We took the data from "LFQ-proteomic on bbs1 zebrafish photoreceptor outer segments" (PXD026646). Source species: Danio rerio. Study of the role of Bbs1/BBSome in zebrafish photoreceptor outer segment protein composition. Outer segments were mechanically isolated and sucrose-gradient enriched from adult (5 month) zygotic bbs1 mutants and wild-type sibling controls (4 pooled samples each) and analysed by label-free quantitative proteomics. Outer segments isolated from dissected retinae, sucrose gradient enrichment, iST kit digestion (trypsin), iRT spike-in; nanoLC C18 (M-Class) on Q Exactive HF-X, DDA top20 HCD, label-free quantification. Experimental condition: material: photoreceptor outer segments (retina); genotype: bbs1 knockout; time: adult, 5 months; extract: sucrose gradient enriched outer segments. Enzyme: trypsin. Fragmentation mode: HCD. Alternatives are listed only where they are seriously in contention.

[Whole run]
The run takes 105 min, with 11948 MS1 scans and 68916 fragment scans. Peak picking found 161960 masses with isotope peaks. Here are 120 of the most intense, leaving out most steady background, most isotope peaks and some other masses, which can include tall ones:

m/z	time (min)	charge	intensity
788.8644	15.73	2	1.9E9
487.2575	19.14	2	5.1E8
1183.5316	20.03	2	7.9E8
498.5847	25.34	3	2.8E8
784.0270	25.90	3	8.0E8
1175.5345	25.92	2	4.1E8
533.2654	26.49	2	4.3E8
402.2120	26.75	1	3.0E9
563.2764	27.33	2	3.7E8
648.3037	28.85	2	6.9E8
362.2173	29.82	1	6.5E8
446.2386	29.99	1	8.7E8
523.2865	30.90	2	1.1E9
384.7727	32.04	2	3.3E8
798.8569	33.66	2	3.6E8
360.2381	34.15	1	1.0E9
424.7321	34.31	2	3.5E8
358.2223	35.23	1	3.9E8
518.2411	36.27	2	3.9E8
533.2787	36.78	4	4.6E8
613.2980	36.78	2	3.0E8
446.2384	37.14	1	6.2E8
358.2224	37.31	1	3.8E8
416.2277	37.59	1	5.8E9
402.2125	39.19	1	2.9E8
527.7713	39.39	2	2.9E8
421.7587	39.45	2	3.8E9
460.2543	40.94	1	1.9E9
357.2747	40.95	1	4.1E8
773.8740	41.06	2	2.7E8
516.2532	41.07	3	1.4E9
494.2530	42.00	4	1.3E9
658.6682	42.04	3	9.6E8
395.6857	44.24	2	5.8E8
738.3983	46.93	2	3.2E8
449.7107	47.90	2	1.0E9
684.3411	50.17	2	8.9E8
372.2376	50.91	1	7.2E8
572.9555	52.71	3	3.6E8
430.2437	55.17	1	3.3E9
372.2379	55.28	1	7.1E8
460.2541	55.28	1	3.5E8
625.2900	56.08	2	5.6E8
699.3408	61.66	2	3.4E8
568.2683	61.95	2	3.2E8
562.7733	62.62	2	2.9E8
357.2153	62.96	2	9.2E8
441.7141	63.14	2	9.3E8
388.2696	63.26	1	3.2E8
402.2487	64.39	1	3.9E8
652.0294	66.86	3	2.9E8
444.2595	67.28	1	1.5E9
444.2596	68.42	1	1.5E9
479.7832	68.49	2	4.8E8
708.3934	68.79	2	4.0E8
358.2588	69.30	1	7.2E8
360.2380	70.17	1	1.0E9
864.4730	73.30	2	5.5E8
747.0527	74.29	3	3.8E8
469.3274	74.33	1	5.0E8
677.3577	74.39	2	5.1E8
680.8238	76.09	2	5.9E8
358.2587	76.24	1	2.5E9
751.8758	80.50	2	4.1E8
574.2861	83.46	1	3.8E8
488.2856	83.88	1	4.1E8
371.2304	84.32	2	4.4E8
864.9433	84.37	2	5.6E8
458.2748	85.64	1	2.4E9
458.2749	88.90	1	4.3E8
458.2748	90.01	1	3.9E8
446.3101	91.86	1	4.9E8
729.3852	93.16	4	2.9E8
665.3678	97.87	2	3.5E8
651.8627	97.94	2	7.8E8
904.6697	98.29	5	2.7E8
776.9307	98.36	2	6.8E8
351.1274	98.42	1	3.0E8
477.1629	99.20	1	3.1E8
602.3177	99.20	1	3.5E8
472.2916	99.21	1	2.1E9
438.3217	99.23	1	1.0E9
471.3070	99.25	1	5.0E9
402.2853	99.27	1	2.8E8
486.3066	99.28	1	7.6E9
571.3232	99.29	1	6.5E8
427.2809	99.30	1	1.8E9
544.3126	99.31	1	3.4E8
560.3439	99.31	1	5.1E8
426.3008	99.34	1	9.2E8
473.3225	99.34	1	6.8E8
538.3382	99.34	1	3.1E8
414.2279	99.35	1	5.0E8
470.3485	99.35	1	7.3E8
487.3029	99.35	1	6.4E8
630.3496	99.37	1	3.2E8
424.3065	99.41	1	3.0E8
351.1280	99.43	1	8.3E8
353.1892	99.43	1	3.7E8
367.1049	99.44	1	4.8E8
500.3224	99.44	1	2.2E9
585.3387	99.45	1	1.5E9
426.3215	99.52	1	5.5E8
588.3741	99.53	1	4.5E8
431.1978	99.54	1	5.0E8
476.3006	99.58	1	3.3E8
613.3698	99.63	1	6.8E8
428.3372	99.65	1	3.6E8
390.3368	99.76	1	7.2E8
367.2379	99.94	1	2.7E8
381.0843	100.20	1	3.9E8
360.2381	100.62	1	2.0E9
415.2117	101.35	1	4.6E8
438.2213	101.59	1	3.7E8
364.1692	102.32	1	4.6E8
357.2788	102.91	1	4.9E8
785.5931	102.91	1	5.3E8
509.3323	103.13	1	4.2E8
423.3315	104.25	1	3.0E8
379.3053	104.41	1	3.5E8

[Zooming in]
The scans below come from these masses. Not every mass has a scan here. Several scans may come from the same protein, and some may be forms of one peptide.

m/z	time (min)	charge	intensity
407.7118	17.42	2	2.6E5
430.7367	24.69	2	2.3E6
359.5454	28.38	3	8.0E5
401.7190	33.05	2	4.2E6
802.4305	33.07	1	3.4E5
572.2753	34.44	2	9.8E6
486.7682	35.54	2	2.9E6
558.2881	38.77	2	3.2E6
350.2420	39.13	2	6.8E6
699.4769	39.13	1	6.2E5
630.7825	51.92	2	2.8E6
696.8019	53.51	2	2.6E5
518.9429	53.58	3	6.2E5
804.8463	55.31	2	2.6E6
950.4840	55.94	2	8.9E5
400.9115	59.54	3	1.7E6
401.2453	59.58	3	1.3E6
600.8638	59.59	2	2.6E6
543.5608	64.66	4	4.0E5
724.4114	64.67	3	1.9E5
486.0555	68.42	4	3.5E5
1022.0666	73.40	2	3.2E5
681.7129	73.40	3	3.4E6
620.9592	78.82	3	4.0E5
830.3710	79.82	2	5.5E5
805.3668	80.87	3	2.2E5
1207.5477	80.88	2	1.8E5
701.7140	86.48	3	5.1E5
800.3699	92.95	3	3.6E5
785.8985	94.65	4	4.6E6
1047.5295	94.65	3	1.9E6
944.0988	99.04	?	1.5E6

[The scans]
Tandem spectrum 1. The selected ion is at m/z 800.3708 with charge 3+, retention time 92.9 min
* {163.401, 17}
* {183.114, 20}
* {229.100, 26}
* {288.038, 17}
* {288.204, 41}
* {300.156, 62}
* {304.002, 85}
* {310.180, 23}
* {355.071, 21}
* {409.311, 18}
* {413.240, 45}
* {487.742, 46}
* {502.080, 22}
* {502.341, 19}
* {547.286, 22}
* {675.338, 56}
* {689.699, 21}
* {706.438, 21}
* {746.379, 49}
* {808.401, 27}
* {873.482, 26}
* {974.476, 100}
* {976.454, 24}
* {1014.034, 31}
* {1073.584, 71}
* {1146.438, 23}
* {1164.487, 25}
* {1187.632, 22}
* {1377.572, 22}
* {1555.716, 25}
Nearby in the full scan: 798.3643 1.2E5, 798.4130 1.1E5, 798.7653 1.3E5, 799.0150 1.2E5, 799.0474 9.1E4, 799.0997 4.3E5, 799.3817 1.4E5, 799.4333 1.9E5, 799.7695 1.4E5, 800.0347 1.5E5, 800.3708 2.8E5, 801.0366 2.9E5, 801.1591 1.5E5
Hits:
- LDSESLC(+57.02)TEEIFPMAGAGSDLR isolated at M+1, probability 0.90
Annotation:
288.204,y2 +LR
547.286,y5 +GSD
675.338,y7 +GA
746.379,y8 +A
974.476,y10 +PM
487.742,y10(2+)
1164.487,b10

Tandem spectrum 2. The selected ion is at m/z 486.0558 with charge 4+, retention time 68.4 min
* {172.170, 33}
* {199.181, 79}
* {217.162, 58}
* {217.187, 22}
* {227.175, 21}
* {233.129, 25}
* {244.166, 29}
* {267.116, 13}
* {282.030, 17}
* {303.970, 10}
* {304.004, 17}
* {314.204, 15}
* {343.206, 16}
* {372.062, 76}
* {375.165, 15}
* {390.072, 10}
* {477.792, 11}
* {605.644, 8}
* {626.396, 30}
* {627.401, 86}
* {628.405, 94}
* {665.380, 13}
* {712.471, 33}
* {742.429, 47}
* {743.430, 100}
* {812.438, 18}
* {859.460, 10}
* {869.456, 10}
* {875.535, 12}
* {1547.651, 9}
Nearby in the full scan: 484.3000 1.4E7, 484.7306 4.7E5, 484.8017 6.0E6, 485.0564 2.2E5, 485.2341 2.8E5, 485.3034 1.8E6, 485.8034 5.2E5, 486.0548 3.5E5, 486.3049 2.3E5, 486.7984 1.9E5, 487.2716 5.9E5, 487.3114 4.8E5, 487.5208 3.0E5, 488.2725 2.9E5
Hits: unassigned

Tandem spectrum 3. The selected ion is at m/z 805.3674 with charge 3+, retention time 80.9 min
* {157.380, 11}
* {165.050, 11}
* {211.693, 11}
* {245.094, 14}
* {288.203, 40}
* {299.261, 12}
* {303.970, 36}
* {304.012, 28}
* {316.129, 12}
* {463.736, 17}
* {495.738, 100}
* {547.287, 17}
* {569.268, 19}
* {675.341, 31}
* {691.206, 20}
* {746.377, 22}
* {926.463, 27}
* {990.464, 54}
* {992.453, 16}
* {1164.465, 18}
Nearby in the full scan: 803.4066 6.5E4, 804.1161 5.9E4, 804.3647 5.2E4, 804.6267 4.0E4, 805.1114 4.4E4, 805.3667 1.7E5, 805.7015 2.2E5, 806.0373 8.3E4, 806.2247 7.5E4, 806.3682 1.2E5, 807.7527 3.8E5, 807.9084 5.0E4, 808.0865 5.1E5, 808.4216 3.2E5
Hits:
- LDSESLC(+57.02)TEEIFPM(+15.99)AGAGSDLR, probability 0.90
Annotation:
288.203,y2 +LR
547.287,y5 +GSD
675.341,y7 +GA
746.377,y8 +A
990.464,y10 +PM(+15.99)
495.738,y10(2+)
569.268,y11(2+) +F
1164.465,b10
926.463,y10-CH4SO
463.736,y10-CH4SO(2+)
245.094,internal PM(+15.99)
316.129,internal PM(+15.99)A

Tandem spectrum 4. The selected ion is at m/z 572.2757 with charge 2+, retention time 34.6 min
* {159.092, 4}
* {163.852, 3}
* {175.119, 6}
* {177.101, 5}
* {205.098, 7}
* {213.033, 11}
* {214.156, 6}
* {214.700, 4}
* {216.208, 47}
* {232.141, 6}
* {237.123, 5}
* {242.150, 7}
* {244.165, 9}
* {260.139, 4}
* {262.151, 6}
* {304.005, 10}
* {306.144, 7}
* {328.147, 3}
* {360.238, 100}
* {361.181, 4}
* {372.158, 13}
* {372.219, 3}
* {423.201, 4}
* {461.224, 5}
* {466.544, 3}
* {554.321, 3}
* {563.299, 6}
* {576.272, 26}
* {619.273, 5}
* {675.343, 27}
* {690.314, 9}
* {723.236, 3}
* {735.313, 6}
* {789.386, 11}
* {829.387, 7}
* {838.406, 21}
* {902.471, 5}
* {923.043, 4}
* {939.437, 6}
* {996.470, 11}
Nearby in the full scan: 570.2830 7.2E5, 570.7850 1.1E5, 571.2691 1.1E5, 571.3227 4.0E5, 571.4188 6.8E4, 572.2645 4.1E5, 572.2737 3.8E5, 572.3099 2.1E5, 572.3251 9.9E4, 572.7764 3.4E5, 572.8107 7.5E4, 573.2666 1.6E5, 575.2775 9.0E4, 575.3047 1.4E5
Hits:
- FGTYVNTEGR, probability 0.99
Annotation:
175.119,y1 +R
232.141,y2 +G
361.181,y3 +E
576.272,y5 +NT
675.343,y6 +V
838.406,y7 +Y
939.437,y8 +T
996.470,y9 +G
205.098,b2 +FG
306.144,b3 +T
461.224,y8-H2O(2+)
177.101,a2

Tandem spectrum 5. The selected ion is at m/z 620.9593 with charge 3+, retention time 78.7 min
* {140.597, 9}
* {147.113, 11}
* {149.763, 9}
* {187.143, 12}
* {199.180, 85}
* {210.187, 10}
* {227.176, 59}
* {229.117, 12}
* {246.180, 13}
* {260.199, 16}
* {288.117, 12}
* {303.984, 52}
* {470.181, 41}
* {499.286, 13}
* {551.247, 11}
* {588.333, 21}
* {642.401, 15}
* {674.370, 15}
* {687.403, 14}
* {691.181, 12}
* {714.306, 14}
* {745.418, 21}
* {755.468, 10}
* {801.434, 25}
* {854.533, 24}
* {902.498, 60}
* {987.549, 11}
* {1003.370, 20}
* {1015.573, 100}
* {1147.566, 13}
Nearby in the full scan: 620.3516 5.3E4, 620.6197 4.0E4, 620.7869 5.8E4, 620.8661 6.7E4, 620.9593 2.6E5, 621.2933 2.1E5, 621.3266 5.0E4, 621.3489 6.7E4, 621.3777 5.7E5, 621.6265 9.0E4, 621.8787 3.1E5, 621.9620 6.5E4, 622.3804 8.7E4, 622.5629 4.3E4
Hits:
- HSMNPFC(+57.02)EIAVEEAVK, probability 0.99
Annotation:
147.113,y1 +K
246.180,y2 +V
674.370,y6
745.418,y7 +A
987.549,y9 +EI
1147.566,y10 +C(+57.02)
470.181,b4
714.306,b6 +PF
1003.370,b8 +C(+57.02)E
Looks chimeric with: LILTNVNVDLK, charge 2, m/z 621.38; its peaks: b2 227.176, y2 260.199, y5 588.333, y6 687.403, y8 902.498, y9 1015.573

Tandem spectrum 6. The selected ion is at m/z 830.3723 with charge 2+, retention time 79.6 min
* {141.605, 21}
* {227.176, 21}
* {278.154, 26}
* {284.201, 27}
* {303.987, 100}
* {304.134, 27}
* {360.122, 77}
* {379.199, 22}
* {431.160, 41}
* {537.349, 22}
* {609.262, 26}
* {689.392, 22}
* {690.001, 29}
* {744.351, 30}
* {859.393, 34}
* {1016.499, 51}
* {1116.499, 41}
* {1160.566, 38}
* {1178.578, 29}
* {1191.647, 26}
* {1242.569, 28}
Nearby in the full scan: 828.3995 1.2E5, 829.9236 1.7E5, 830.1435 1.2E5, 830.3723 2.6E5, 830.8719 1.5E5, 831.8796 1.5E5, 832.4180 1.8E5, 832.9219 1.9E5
Hits:
- (+42.01)-MEGALEQHLDDTMK, probability 0.99
Annotation:
278.154,y2 +MK
379.199,y3 +T
609.262,y5 +DD
859.393,y7 +HL
1116.499,y9 +EQ
360.122,b3 +(+42.01)-MEG
431.160,b4 +A

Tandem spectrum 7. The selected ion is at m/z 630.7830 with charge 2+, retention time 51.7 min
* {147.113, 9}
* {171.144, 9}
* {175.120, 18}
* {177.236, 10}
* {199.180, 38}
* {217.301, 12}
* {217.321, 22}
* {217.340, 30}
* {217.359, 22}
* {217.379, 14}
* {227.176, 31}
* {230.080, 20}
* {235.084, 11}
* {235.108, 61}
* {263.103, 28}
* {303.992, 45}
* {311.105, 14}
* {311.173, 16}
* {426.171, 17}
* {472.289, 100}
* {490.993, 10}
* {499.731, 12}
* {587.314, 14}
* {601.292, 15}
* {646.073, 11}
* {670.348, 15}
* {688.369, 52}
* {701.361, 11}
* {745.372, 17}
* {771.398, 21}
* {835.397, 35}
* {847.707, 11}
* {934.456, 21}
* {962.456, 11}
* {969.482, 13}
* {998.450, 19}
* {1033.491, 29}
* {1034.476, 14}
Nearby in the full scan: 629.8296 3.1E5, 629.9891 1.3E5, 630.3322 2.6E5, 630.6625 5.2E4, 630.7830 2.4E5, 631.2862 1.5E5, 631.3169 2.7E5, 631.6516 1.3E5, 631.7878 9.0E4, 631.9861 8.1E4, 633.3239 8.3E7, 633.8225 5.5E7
Hits:
- DFYM(+15.99)TDPISR, probability 0.99
Annotation:
175.120,y1 +R
472.289,y4 +PIS
587.314,y5 +D
688.369,y6 +T
835.397,y7 +M(+15.99)
998.450,y8 +Y
499.731,y8(2+)
263.103,b2 +DF
426.171,b3 +Y
670.348,y6-H2O
771.398,y7-CH4SO
235.108,a2
311.105,internal YM(+15.99)

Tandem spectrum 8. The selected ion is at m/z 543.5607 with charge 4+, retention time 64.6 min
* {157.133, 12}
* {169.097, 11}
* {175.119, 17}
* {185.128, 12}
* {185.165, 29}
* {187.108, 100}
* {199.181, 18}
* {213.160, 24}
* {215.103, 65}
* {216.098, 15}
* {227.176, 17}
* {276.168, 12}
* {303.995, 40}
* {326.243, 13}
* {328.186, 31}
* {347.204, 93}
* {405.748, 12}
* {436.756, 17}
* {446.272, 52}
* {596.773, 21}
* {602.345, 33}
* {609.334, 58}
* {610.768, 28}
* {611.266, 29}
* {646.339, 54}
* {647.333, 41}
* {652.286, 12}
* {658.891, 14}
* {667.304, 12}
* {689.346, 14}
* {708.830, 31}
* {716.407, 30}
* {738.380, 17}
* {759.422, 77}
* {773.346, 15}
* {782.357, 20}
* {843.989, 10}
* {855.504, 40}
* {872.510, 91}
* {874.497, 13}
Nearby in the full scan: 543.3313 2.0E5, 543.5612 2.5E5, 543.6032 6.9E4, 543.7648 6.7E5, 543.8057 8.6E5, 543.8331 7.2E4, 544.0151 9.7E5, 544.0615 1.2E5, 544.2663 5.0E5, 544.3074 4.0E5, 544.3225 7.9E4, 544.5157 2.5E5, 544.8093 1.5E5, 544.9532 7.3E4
Hits:
- VASQVAALDLGYKPGVDAIRK, probability 0.90
Annotation:
855.504,y8
602.345,y11(2+) +GYK
658.891,y12(2+) +L
716.407,y13(2+) +D
843.989,y16(2+) +AAL
609.334,b7-H2O

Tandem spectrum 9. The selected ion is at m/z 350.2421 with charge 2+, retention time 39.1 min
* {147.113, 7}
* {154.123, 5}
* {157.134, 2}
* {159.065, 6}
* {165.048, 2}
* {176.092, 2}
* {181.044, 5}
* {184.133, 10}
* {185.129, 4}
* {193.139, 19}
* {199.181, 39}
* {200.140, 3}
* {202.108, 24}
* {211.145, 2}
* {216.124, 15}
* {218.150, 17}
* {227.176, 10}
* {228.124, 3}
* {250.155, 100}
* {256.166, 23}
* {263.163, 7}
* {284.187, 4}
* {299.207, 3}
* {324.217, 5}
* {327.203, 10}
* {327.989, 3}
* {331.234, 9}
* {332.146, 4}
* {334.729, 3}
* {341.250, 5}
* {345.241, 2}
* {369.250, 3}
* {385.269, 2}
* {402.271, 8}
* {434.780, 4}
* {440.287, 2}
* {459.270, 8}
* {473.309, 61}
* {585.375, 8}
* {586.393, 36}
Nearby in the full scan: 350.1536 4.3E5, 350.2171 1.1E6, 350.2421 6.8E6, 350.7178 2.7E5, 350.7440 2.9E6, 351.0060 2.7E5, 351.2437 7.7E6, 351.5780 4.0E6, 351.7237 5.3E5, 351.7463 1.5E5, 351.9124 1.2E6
Hits:
- ILAALAK, probability 0.99
Annotation:
147.113,y1 +K
218.150,y2 +A
331.234,y3 +L
402.271,y4 +A
473.309,y5 +A
586.393,y6 +L
227.176,b2 +IL
369.250,b4 +AA
200.140,y2-H2O
199.181,a2
256.166,internal LAA
327.203,internal AALA

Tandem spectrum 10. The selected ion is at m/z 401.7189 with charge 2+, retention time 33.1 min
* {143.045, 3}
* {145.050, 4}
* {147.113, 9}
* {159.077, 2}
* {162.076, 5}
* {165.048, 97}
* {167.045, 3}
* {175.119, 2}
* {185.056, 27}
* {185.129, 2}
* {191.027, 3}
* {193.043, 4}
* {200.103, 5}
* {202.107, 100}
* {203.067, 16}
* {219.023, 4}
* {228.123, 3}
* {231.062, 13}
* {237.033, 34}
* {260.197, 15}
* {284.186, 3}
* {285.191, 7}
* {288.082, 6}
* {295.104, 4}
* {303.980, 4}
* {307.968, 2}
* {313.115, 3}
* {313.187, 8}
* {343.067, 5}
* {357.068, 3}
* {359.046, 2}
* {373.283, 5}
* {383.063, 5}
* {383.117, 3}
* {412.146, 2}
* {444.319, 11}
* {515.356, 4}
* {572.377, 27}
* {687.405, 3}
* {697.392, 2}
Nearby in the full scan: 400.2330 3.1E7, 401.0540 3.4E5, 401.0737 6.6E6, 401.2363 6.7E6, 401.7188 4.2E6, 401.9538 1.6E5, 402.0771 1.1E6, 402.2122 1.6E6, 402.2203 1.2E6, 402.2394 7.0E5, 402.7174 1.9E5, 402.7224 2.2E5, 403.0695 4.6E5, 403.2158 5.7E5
Hits:
- DDGAAILK, probability 0.99
Annotation:
147.113,y1 +K
260.197,y2 +L
373.283,y3 +I
444.319,y4 +A
515.356,y5 +A
572.377,y6 +G
687.405,y7 +D
231.062,b2 +DD
288.082,b3 +G
412.146,b5-H2O
203.067,a2
200.103,internal GAA
313.187,internal GAAI

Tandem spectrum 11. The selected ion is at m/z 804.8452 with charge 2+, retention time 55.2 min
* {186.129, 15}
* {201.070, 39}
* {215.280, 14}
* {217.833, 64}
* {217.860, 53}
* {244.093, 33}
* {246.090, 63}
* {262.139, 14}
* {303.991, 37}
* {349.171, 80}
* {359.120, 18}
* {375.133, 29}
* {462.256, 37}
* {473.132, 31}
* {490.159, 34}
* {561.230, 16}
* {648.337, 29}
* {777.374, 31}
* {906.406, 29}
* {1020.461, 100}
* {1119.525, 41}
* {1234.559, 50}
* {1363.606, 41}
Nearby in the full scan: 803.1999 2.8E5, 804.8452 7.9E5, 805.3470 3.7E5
Hits:
- MNEDVNEEWISDK, probability 0.99
Annotation:
262.139,y2 +DK
349.171,y3 +S
462.256,y4 +I
648.337,y5 +W
777.374,y6 +E
906.406,y7 +E
1020.461,y8 +N
1119.525,y9 +V
1234.559,y10 +D
1363.606,y11 +E
246.090,b2 +MN
375.133,b3 +E
490.159,b4 +D
473.132,b4-NH3
244.093,internal NE
359.120,internal NED

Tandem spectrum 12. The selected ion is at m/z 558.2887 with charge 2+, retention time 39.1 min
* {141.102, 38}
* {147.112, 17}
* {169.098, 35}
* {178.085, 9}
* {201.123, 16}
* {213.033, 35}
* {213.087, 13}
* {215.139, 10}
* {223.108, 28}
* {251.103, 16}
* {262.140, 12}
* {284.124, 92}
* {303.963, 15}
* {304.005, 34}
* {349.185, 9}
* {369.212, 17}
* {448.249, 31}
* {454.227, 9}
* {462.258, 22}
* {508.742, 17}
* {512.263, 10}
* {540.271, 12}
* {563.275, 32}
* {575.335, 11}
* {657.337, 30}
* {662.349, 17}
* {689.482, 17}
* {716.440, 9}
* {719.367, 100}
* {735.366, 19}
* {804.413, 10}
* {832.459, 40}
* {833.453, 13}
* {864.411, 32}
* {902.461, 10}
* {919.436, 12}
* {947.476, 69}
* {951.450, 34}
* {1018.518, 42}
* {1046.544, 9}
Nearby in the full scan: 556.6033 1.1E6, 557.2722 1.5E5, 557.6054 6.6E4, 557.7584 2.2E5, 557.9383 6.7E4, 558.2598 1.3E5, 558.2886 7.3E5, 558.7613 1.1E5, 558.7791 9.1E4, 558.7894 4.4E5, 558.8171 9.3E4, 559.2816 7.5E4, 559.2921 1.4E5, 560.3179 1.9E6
Hits:
- PADLGVDVSSR, probability 0.99
Annotation:
349.185,y3 +SSR
448.249,y4 +V
563.275,y5 +D
662.349,y6 +V
719.367,y7 +G
832.459,y8 +L
947.476,y9 +D
1018.518,y10 +A
169.098,b2 +PA
284.124,b3 +D
454.227,b5 +LG
141.102,a2

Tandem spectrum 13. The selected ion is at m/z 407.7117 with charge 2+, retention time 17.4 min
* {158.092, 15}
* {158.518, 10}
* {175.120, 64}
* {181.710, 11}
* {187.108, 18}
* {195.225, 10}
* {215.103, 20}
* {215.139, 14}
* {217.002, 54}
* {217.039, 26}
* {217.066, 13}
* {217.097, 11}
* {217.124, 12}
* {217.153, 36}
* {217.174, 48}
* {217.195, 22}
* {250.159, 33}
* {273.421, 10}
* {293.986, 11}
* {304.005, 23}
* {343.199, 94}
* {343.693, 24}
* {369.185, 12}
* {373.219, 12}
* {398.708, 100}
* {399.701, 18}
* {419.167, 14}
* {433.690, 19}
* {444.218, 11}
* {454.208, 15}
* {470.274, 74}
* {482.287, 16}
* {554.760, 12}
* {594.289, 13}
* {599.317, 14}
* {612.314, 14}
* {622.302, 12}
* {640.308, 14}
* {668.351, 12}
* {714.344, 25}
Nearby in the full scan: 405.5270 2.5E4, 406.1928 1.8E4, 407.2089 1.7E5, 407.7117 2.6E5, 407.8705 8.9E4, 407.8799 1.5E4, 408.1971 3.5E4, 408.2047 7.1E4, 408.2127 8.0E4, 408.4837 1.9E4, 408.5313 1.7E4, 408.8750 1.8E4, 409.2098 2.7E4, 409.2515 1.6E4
Hits:
- VDEPPTR isolated at M+1, probability 0.99
Annotation:
175.120,y1 +R
373.219,y3 +PT
470.274,y4 +P
599.317,y5 +E
714.344,y6 +D
215.103,b2 +VD
158.092,y1-NH3
187.108,a2

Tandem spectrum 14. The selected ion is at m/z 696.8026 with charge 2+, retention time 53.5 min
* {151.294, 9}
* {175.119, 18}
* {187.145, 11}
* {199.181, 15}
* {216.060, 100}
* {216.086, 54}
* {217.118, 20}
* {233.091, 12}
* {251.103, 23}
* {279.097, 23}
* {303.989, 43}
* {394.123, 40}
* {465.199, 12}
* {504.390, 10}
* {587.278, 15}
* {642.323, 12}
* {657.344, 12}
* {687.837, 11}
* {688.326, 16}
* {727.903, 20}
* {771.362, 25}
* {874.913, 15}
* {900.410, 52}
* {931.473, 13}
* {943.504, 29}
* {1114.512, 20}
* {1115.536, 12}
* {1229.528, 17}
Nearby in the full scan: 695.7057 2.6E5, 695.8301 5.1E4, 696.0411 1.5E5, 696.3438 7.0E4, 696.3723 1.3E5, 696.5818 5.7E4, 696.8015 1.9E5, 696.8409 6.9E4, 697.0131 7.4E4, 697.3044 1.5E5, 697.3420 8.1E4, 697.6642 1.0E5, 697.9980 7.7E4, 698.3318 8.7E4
Hits:
- YDDVEEANYFK, probability 0.99
Annotation:
642.323,y5
771.362,y6 +E
900.410,y7 +E
1114.512,y9 +DV
1229.528,y10 +D
279.097,b2 +YD
394.123,b3 +D
251.103,a2

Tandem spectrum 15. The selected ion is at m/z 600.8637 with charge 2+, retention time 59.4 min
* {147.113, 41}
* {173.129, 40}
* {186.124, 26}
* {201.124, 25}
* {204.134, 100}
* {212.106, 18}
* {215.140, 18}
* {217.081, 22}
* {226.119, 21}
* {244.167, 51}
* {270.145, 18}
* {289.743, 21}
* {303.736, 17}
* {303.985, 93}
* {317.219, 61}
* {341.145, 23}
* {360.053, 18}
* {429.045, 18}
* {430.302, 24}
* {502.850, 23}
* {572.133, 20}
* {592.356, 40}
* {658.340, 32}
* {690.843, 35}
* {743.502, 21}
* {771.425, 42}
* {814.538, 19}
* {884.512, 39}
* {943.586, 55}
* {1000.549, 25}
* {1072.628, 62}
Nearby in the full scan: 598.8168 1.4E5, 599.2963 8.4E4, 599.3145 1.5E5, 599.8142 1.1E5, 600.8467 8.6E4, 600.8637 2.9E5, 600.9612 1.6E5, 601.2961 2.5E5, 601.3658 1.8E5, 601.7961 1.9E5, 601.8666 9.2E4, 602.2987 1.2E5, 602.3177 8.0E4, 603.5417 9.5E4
Hits:
- KEEASLIILGK, probability 0.99
Annotation:
147.113,y1 +K
204.134,y2 +G
317.219,y3 +L
430.302,y4 +I
743.502,y7 +SLI
814.538,y8 +A
943.586,y9 +E
1072.628,y10 +E
658.340,b6
771.425,b7 +I
884.512,b8 +I
186.124,y2-H2O
592.356,prec-NH3(2+)
173.129,internal SL-CO
201.124,internal SL

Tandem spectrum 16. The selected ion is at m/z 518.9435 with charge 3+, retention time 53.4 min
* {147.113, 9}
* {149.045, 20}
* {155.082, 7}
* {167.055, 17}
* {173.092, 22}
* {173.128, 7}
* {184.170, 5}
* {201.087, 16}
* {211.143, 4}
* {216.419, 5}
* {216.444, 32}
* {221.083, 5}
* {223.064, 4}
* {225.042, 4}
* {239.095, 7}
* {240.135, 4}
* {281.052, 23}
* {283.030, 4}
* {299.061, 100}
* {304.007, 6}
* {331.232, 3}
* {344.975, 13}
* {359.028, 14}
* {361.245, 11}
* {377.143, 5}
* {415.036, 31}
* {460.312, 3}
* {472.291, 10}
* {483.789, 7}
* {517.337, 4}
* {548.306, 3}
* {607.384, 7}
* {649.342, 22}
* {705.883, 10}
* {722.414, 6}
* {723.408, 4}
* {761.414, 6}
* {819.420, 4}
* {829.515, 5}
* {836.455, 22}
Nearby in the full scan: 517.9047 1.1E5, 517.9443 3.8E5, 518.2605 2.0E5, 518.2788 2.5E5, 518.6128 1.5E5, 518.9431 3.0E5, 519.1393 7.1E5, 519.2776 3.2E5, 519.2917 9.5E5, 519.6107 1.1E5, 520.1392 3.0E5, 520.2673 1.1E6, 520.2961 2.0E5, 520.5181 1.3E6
Hits:
- GSLSDEHGGVVSVLAK, probability 0.90
Annotation:
147.113,y1 +K
331.232,y3 +LA
517.337,y5 +SV
829.515,y9
483.789,y10(2+) +H
548.306,y11(2+) +E
649.342,y13(2+) +SD
705.883,y14(2+) +L
240.135,b3-H2O

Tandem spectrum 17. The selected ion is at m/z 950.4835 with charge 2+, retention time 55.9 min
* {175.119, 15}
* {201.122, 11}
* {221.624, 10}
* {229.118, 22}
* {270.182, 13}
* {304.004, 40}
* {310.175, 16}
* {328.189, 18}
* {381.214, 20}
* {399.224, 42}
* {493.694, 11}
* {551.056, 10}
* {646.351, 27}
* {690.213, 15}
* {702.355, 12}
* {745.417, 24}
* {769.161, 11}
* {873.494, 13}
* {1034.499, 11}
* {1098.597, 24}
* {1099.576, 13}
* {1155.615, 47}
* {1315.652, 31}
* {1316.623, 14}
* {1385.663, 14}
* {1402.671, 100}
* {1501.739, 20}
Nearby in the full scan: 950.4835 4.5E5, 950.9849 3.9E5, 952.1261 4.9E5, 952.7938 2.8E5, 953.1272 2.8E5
Hits:
- EVVAVSC(+57.02)GPQQVQETIR, probability 0.99
Annotation:
175.119,y1 +R
646.351,y5
745.417,y6 +V
873.494,y7 +Q
1098.597,y9 +PQ
1155.615,y10 +G
1315.652,y11 +C(+57.02)
1402.671,y12 +S
1501.739,y13 +V
229.118,b2 +EV
328.189,b3 +V
399.224,b4 +A
1385.663,y12-NH3
310.175,b3-H2O
381.214,b4-H2O
201.122,a2
270.182,internal VVA

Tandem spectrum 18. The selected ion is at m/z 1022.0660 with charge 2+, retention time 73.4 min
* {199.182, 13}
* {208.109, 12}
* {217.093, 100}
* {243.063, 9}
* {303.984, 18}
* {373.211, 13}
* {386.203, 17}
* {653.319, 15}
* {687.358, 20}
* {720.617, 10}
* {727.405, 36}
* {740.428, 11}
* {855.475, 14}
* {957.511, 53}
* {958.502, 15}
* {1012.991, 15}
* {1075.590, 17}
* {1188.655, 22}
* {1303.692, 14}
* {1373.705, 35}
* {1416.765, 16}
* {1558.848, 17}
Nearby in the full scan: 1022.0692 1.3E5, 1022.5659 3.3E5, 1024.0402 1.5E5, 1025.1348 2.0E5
Hits:
- VASQVAALDLGYKPGVDAIR, probability 0.90
Annotation:
727.405,y7
1075.590,y10 +GYK
1188.655,y11 +L
1303.692,y12 +D
1416.765,y13 +L
1558.848,y15 +AA
386.203,b4
740.428,b8

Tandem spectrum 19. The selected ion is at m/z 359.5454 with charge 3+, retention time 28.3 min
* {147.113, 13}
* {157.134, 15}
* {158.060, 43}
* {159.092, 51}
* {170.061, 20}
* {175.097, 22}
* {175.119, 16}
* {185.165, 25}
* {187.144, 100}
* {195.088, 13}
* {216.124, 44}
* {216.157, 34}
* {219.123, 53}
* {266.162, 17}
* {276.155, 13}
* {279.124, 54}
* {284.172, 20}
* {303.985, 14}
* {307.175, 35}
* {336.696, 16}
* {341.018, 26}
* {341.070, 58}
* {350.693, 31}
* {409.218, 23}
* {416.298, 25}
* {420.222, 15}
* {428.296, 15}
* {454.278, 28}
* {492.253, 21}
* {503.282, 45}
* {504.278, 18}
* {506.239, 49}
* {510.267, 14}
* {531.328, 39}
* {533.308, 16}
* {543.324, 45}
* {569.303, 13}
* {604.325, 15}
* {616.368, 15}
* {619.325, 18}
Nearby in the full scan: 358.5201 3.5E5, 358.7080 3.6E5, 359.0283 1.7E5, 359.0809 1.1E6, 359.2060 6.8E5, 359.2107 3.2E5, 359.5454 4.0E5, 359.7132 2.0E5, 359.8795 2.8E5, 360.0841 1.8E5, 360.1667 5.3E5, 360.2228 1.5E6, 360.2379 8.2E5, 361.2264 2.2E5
Hits:
- HGTITLAVHK, probability 0.90
Annotation:
147.113,y1 +K
284.172,y2 +H
454.278,y4 +AV
195.088,b2 +HG
409.218,b4 +TI
510.267,b5 +T
266.162,y2-H2O
492.253,b5-H2O

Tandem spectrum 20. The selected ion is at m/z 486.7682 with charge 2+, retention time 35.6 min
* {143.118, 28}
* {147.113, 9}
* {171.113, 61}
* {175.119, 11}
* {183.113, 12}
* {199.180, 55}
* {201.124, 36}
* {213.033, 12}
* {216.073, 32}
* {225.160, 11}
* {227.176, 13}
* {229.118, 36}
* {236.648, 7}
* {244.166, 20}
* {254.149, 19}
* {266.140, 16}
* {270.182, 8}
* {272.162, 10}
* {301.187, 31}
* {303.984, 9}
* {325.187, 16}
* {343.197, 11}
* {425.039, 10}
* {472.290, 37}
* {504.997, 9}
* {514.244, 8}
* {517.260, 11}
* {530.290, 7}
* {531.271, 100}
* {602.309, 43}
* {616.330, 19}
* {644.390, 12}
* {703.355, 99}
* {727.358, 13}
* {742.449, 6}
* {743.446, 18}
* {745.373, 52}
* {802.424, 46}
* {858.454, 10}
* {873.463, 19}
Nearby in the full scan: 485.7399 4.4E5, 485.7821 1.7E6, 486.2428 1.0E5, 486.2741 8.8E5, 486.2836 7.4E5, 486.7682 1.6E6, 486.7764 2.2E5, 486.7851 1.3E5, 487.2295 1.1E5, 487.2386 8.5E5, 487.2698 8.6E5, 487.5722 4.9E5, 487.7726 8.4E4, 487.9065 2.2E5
Hits:
- VAVTAPGMAR, probability 0.99
Annotation:
175.119,y1 +R
531.271,y5
266.140,y5(2+)
602.309,y6 +A
703.355,y7 +T
802.424,y8 +V
873.463,y9 +A
171.113,b2 +VA
270.182,b3 +V
514.244,y5-NH3
143.118,a2
183.113,internal VT-H2O
201.124,internal VT
254.149,internal AVT-H2O
272.162,internal AVT
343.197,internal AVTA

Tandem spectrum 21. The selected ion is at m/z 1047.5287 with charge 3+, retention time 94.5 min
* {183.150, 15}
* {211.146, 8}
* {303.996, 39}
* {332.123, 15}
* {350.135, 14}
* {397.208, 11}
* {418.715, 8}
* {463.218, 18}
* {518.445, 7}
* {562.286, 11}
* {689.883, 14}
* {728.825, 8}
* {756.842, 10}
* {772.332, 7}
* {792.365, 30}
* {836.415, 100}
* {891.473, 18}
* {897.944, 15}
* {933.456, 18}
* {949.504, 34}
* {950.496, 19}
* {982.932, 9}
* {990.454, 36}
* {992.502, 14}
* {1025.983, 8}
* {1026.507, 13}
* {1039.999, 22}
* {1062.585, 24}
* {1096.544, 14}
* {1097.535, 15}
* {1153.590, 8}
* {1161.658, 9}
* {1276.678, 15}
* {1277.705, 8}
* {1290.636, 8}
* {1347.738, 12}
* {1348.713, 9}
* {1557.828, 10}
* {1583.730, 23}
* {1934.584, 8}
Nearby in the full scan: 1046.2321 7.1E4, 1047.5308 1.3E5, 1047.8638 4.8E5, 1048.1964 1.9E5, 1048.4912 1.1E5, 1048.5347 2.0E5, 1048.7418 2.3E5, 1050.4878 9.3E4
Hits:
- DSFIVYQGHHGDVGAPIADVILPGAAYTEK, probability 0.90
Annotation:
836.415,y8
418.715,y8(2+)
949.504,y9 +L
1062.585,y10 +I
1161.658,y11 +V
1276.678,y12 +D
1347.738,y13 +A
1557.828,y15 +PI
950.496,y19(2+)
350.135,b3 +DSF
463.218,b4 +I
562.286,b5 +V
756.842,b14(2+)
1583.730,b15 +A
792.365,b15(2+)
990.454,b19(2+)
1039.999,b20(2+) +V
1096.544,b21(2+) +I
332.123,b3-H2O
183.150,internal PI-CO
211.146,internal PI
397.208,internal PIAD

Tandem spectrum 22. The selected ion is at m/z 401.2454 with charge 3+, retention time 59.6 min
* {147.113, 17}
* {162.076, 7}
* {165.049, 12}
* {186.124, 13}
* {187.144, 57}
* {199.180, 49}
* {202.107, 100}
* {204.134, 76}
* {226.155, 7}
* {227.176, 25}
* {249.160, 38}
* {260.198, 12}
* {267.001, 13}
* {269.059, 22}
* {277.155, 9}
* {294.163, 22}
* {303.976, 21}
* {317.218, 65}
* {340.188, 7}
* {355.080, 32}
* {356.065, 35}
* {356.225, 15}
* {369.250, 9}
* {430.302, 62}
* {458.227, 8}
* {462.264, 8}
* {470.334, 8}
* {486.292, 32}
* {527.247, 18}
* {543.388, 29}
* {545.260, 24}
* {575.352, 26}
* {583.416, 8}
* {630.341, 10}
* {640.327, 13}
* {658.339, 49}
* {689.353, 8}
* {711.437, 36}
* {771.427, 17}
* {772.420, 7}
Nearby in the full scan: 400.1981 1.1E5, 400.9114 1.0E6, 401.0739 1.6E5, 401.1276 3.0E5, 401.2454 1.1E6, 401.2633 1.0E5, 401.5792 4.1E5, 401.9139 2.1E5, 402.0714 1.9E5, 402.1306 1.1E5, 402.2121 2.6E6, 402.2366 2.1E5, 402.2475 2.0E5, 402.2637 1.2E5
Hits:
- KEEASLIILGK isolated at M+1, probability 0.99
Annotation:
147.113,y1 +K
204.134,y2 +G
317.218,y3 +L
430.302,y4 +I
543.388,y5 +I
458.227,b4
545.260,b5 +S
658.339,b6 +L
771.427,b7 +I
186.124,y2-H2O
527.247,b5-H2O
640.327,b6-H2O

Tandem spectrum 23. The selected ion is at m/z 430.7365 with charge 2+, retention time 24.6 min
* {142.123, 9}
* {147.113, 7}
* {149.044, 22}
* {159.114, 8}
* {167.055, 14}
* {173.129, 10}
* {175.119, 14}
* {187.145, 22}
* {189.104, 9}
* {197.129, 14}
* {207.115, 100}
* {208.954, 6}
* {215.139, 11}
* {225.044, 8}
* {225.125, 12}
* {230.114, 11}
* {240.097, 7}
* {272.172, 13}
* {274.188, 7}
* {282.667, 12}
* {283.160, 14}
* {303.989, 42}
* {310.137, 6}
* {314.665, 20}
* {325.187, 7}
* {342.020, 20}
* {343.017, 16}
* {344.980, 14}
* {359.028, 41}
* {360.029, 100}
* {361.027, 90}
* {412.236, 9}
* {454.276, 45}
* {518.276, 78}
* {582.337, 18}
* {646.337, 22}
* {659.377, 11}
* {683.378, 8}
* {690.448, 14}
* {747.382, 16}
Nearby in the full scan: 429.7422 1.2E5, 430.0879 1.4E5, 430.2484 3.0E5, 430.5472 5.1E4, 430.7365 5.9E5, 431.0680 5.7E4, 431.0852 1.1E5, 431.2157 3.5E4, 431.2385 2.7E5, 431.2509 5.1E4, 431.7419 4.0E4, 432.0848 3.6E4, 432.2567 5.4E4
Hits:
- LTQPM(+15.99)VR, probability 0.99
Annotation:
175.119,y1 +R
274.188,y2 +V
518.276,y4 +PM(+15.99)
646.337,y5 +Q
747.382,y6 +T
215.139,b2 +LT
454.276,y4-CH4SO
582.337,y5-CH4SO
197.129,b2-H2O
325.187,b3-H2O
187.145,a2

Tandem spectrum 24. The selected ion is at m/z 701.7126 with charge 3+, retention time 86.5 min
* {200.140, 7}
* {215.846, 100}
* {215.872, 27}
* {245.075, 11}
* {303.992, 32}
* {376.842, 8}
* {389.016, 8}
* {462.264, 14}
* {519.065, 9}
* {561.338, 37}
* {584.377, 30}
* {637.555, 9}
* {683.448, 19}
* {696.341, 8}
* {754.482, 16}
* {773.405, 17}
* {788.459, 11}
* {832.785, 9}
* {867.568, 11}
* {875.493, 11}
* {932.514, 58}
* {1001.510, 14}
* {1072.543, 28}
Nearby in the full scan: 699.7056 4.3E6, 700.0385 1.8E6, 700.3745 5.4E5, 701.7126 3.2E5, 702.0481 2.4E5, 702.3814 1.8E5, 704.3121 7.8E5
Hits:
- KTESIDVLDAVGSNIVVSTR, probability 0.90
Annotation:
462.264,y4
561.338,y5 +V
788.459,y7 +NI
875.493,y8 +S
932.514,y9 +G
773.405,b7
1001.510,b9 +LD
1072.543,b10 +A

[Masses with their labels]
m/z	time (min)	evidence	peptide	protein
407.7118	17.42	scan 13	VDEPPTR isolated at M+1	etfb
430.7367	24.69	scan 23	LTQPM(+15.99)VR	ndufs1
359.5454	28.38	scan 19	HGTITLAVHK	lamtor5
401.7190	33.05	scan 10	DDGAAILK	ndufs1
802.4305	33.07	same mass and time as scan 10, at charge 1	DDGAAILK	ndufs1
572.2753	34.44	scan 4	FGTYVNTEGR	ndufs1
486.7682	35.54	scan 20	VAVTAPGMAR	ndufs1
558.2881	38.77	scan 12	PADLGVDVSSR	etfb
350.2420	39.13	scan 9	ILAALAK	etfb
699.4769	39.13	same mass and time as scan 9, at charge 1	ILAALAK	etfb
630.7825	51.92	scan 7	DFYM(+15.99)TDPISR	ndufs1
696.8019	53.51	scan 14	YDDVEEANYFK	ndufs1
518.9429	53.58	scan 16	GSLSDEHGGVVSVLAK	lamtor5
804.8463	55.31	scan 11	MNEDVNEEWISDK	ndufs1
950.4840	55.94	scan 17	EVVAVSC(+57.02)GPQQVQETIR	etfb
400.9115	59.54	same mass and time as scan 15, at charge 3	KEEASLIILGK	etfb
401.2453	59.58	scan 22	KEEASLIILGK isolated at M+1	etfb
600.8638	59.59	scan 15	KEEASLIILGK	etfb
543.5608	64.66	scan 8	VASQVAALDLGYKPGVDAIRK	ndufs1
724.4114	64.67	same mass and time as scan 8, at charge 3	VASQVAALDLGYKPGVDAIRK	ndufs1
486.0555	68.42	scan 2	unknown	-
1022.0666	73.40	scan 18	VASQVAALDLGYKPGVDAIR	ndufs1
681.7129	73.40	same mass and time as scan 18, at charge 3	VASQVAALDLGYKPGVDAIR	ndufs1
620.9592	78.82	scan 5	HSMNPFC(+57.02)EIAVEEAVK	etfb
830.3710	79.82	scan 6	(+42.01)-MEGALEQHLDDTMK	lamtor5
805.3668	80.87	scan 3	LDSESLC(+57.02)TEEIFPM(+15.99)AGAGSDLR	ndufs1
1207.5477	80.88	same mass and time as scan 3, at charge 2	LDSESLC(+57.02)TEEIFPM(+15.99)AGAGSDLR	ndufs1
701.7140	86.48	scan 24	KTESIDVLDAVGSNIVVSTR	ndufs1
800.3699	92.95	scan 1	LDSESLC(+57.02)TEEIFPMAGAGSDLR isolated at M+1	ndufs1
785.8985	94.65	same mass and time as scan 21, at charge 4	DSFIVYQGHHGDVGAPIADVILPGAAYTEK	ndufs1
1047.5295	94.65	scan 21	DSFIVYQGHHGDVGAPIADVILPGAAYTEK	ndufs1
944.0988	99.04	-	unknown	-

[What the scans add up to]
- Scans 1, 3, 4, 7, 8, 10, 11, 14, 18, 20, 21, 23 and 24: 12 peptides of NADH-ubiquinone oxidoreductase 75 kDa subunit, mitochondrial (ndufs1, Q5RKM2). These scans cover residues 251-270, 281-293, 306-312, 365-386, 488-495, 523-543, 567-606, 612-621, 660-670 and 697-706 of its 731 residues.
- Scans 5, 9, 12, 13, 15, 17 and 22: 6 peptides of Electron transfer flavoprotein subunit beta (etfb, Q7ZV76). These scans cover residues 35-50, 59-75, 106-123, 210-220 and 226-232 of its 254 residues.
- Scans 6, 16 and 19: 3 peptides of Ragulator complex protein LAMTOR5 (lamtor5, E7FA90). These scans cover residues 1-14, 35-50 and 79-88 of its 91 residues.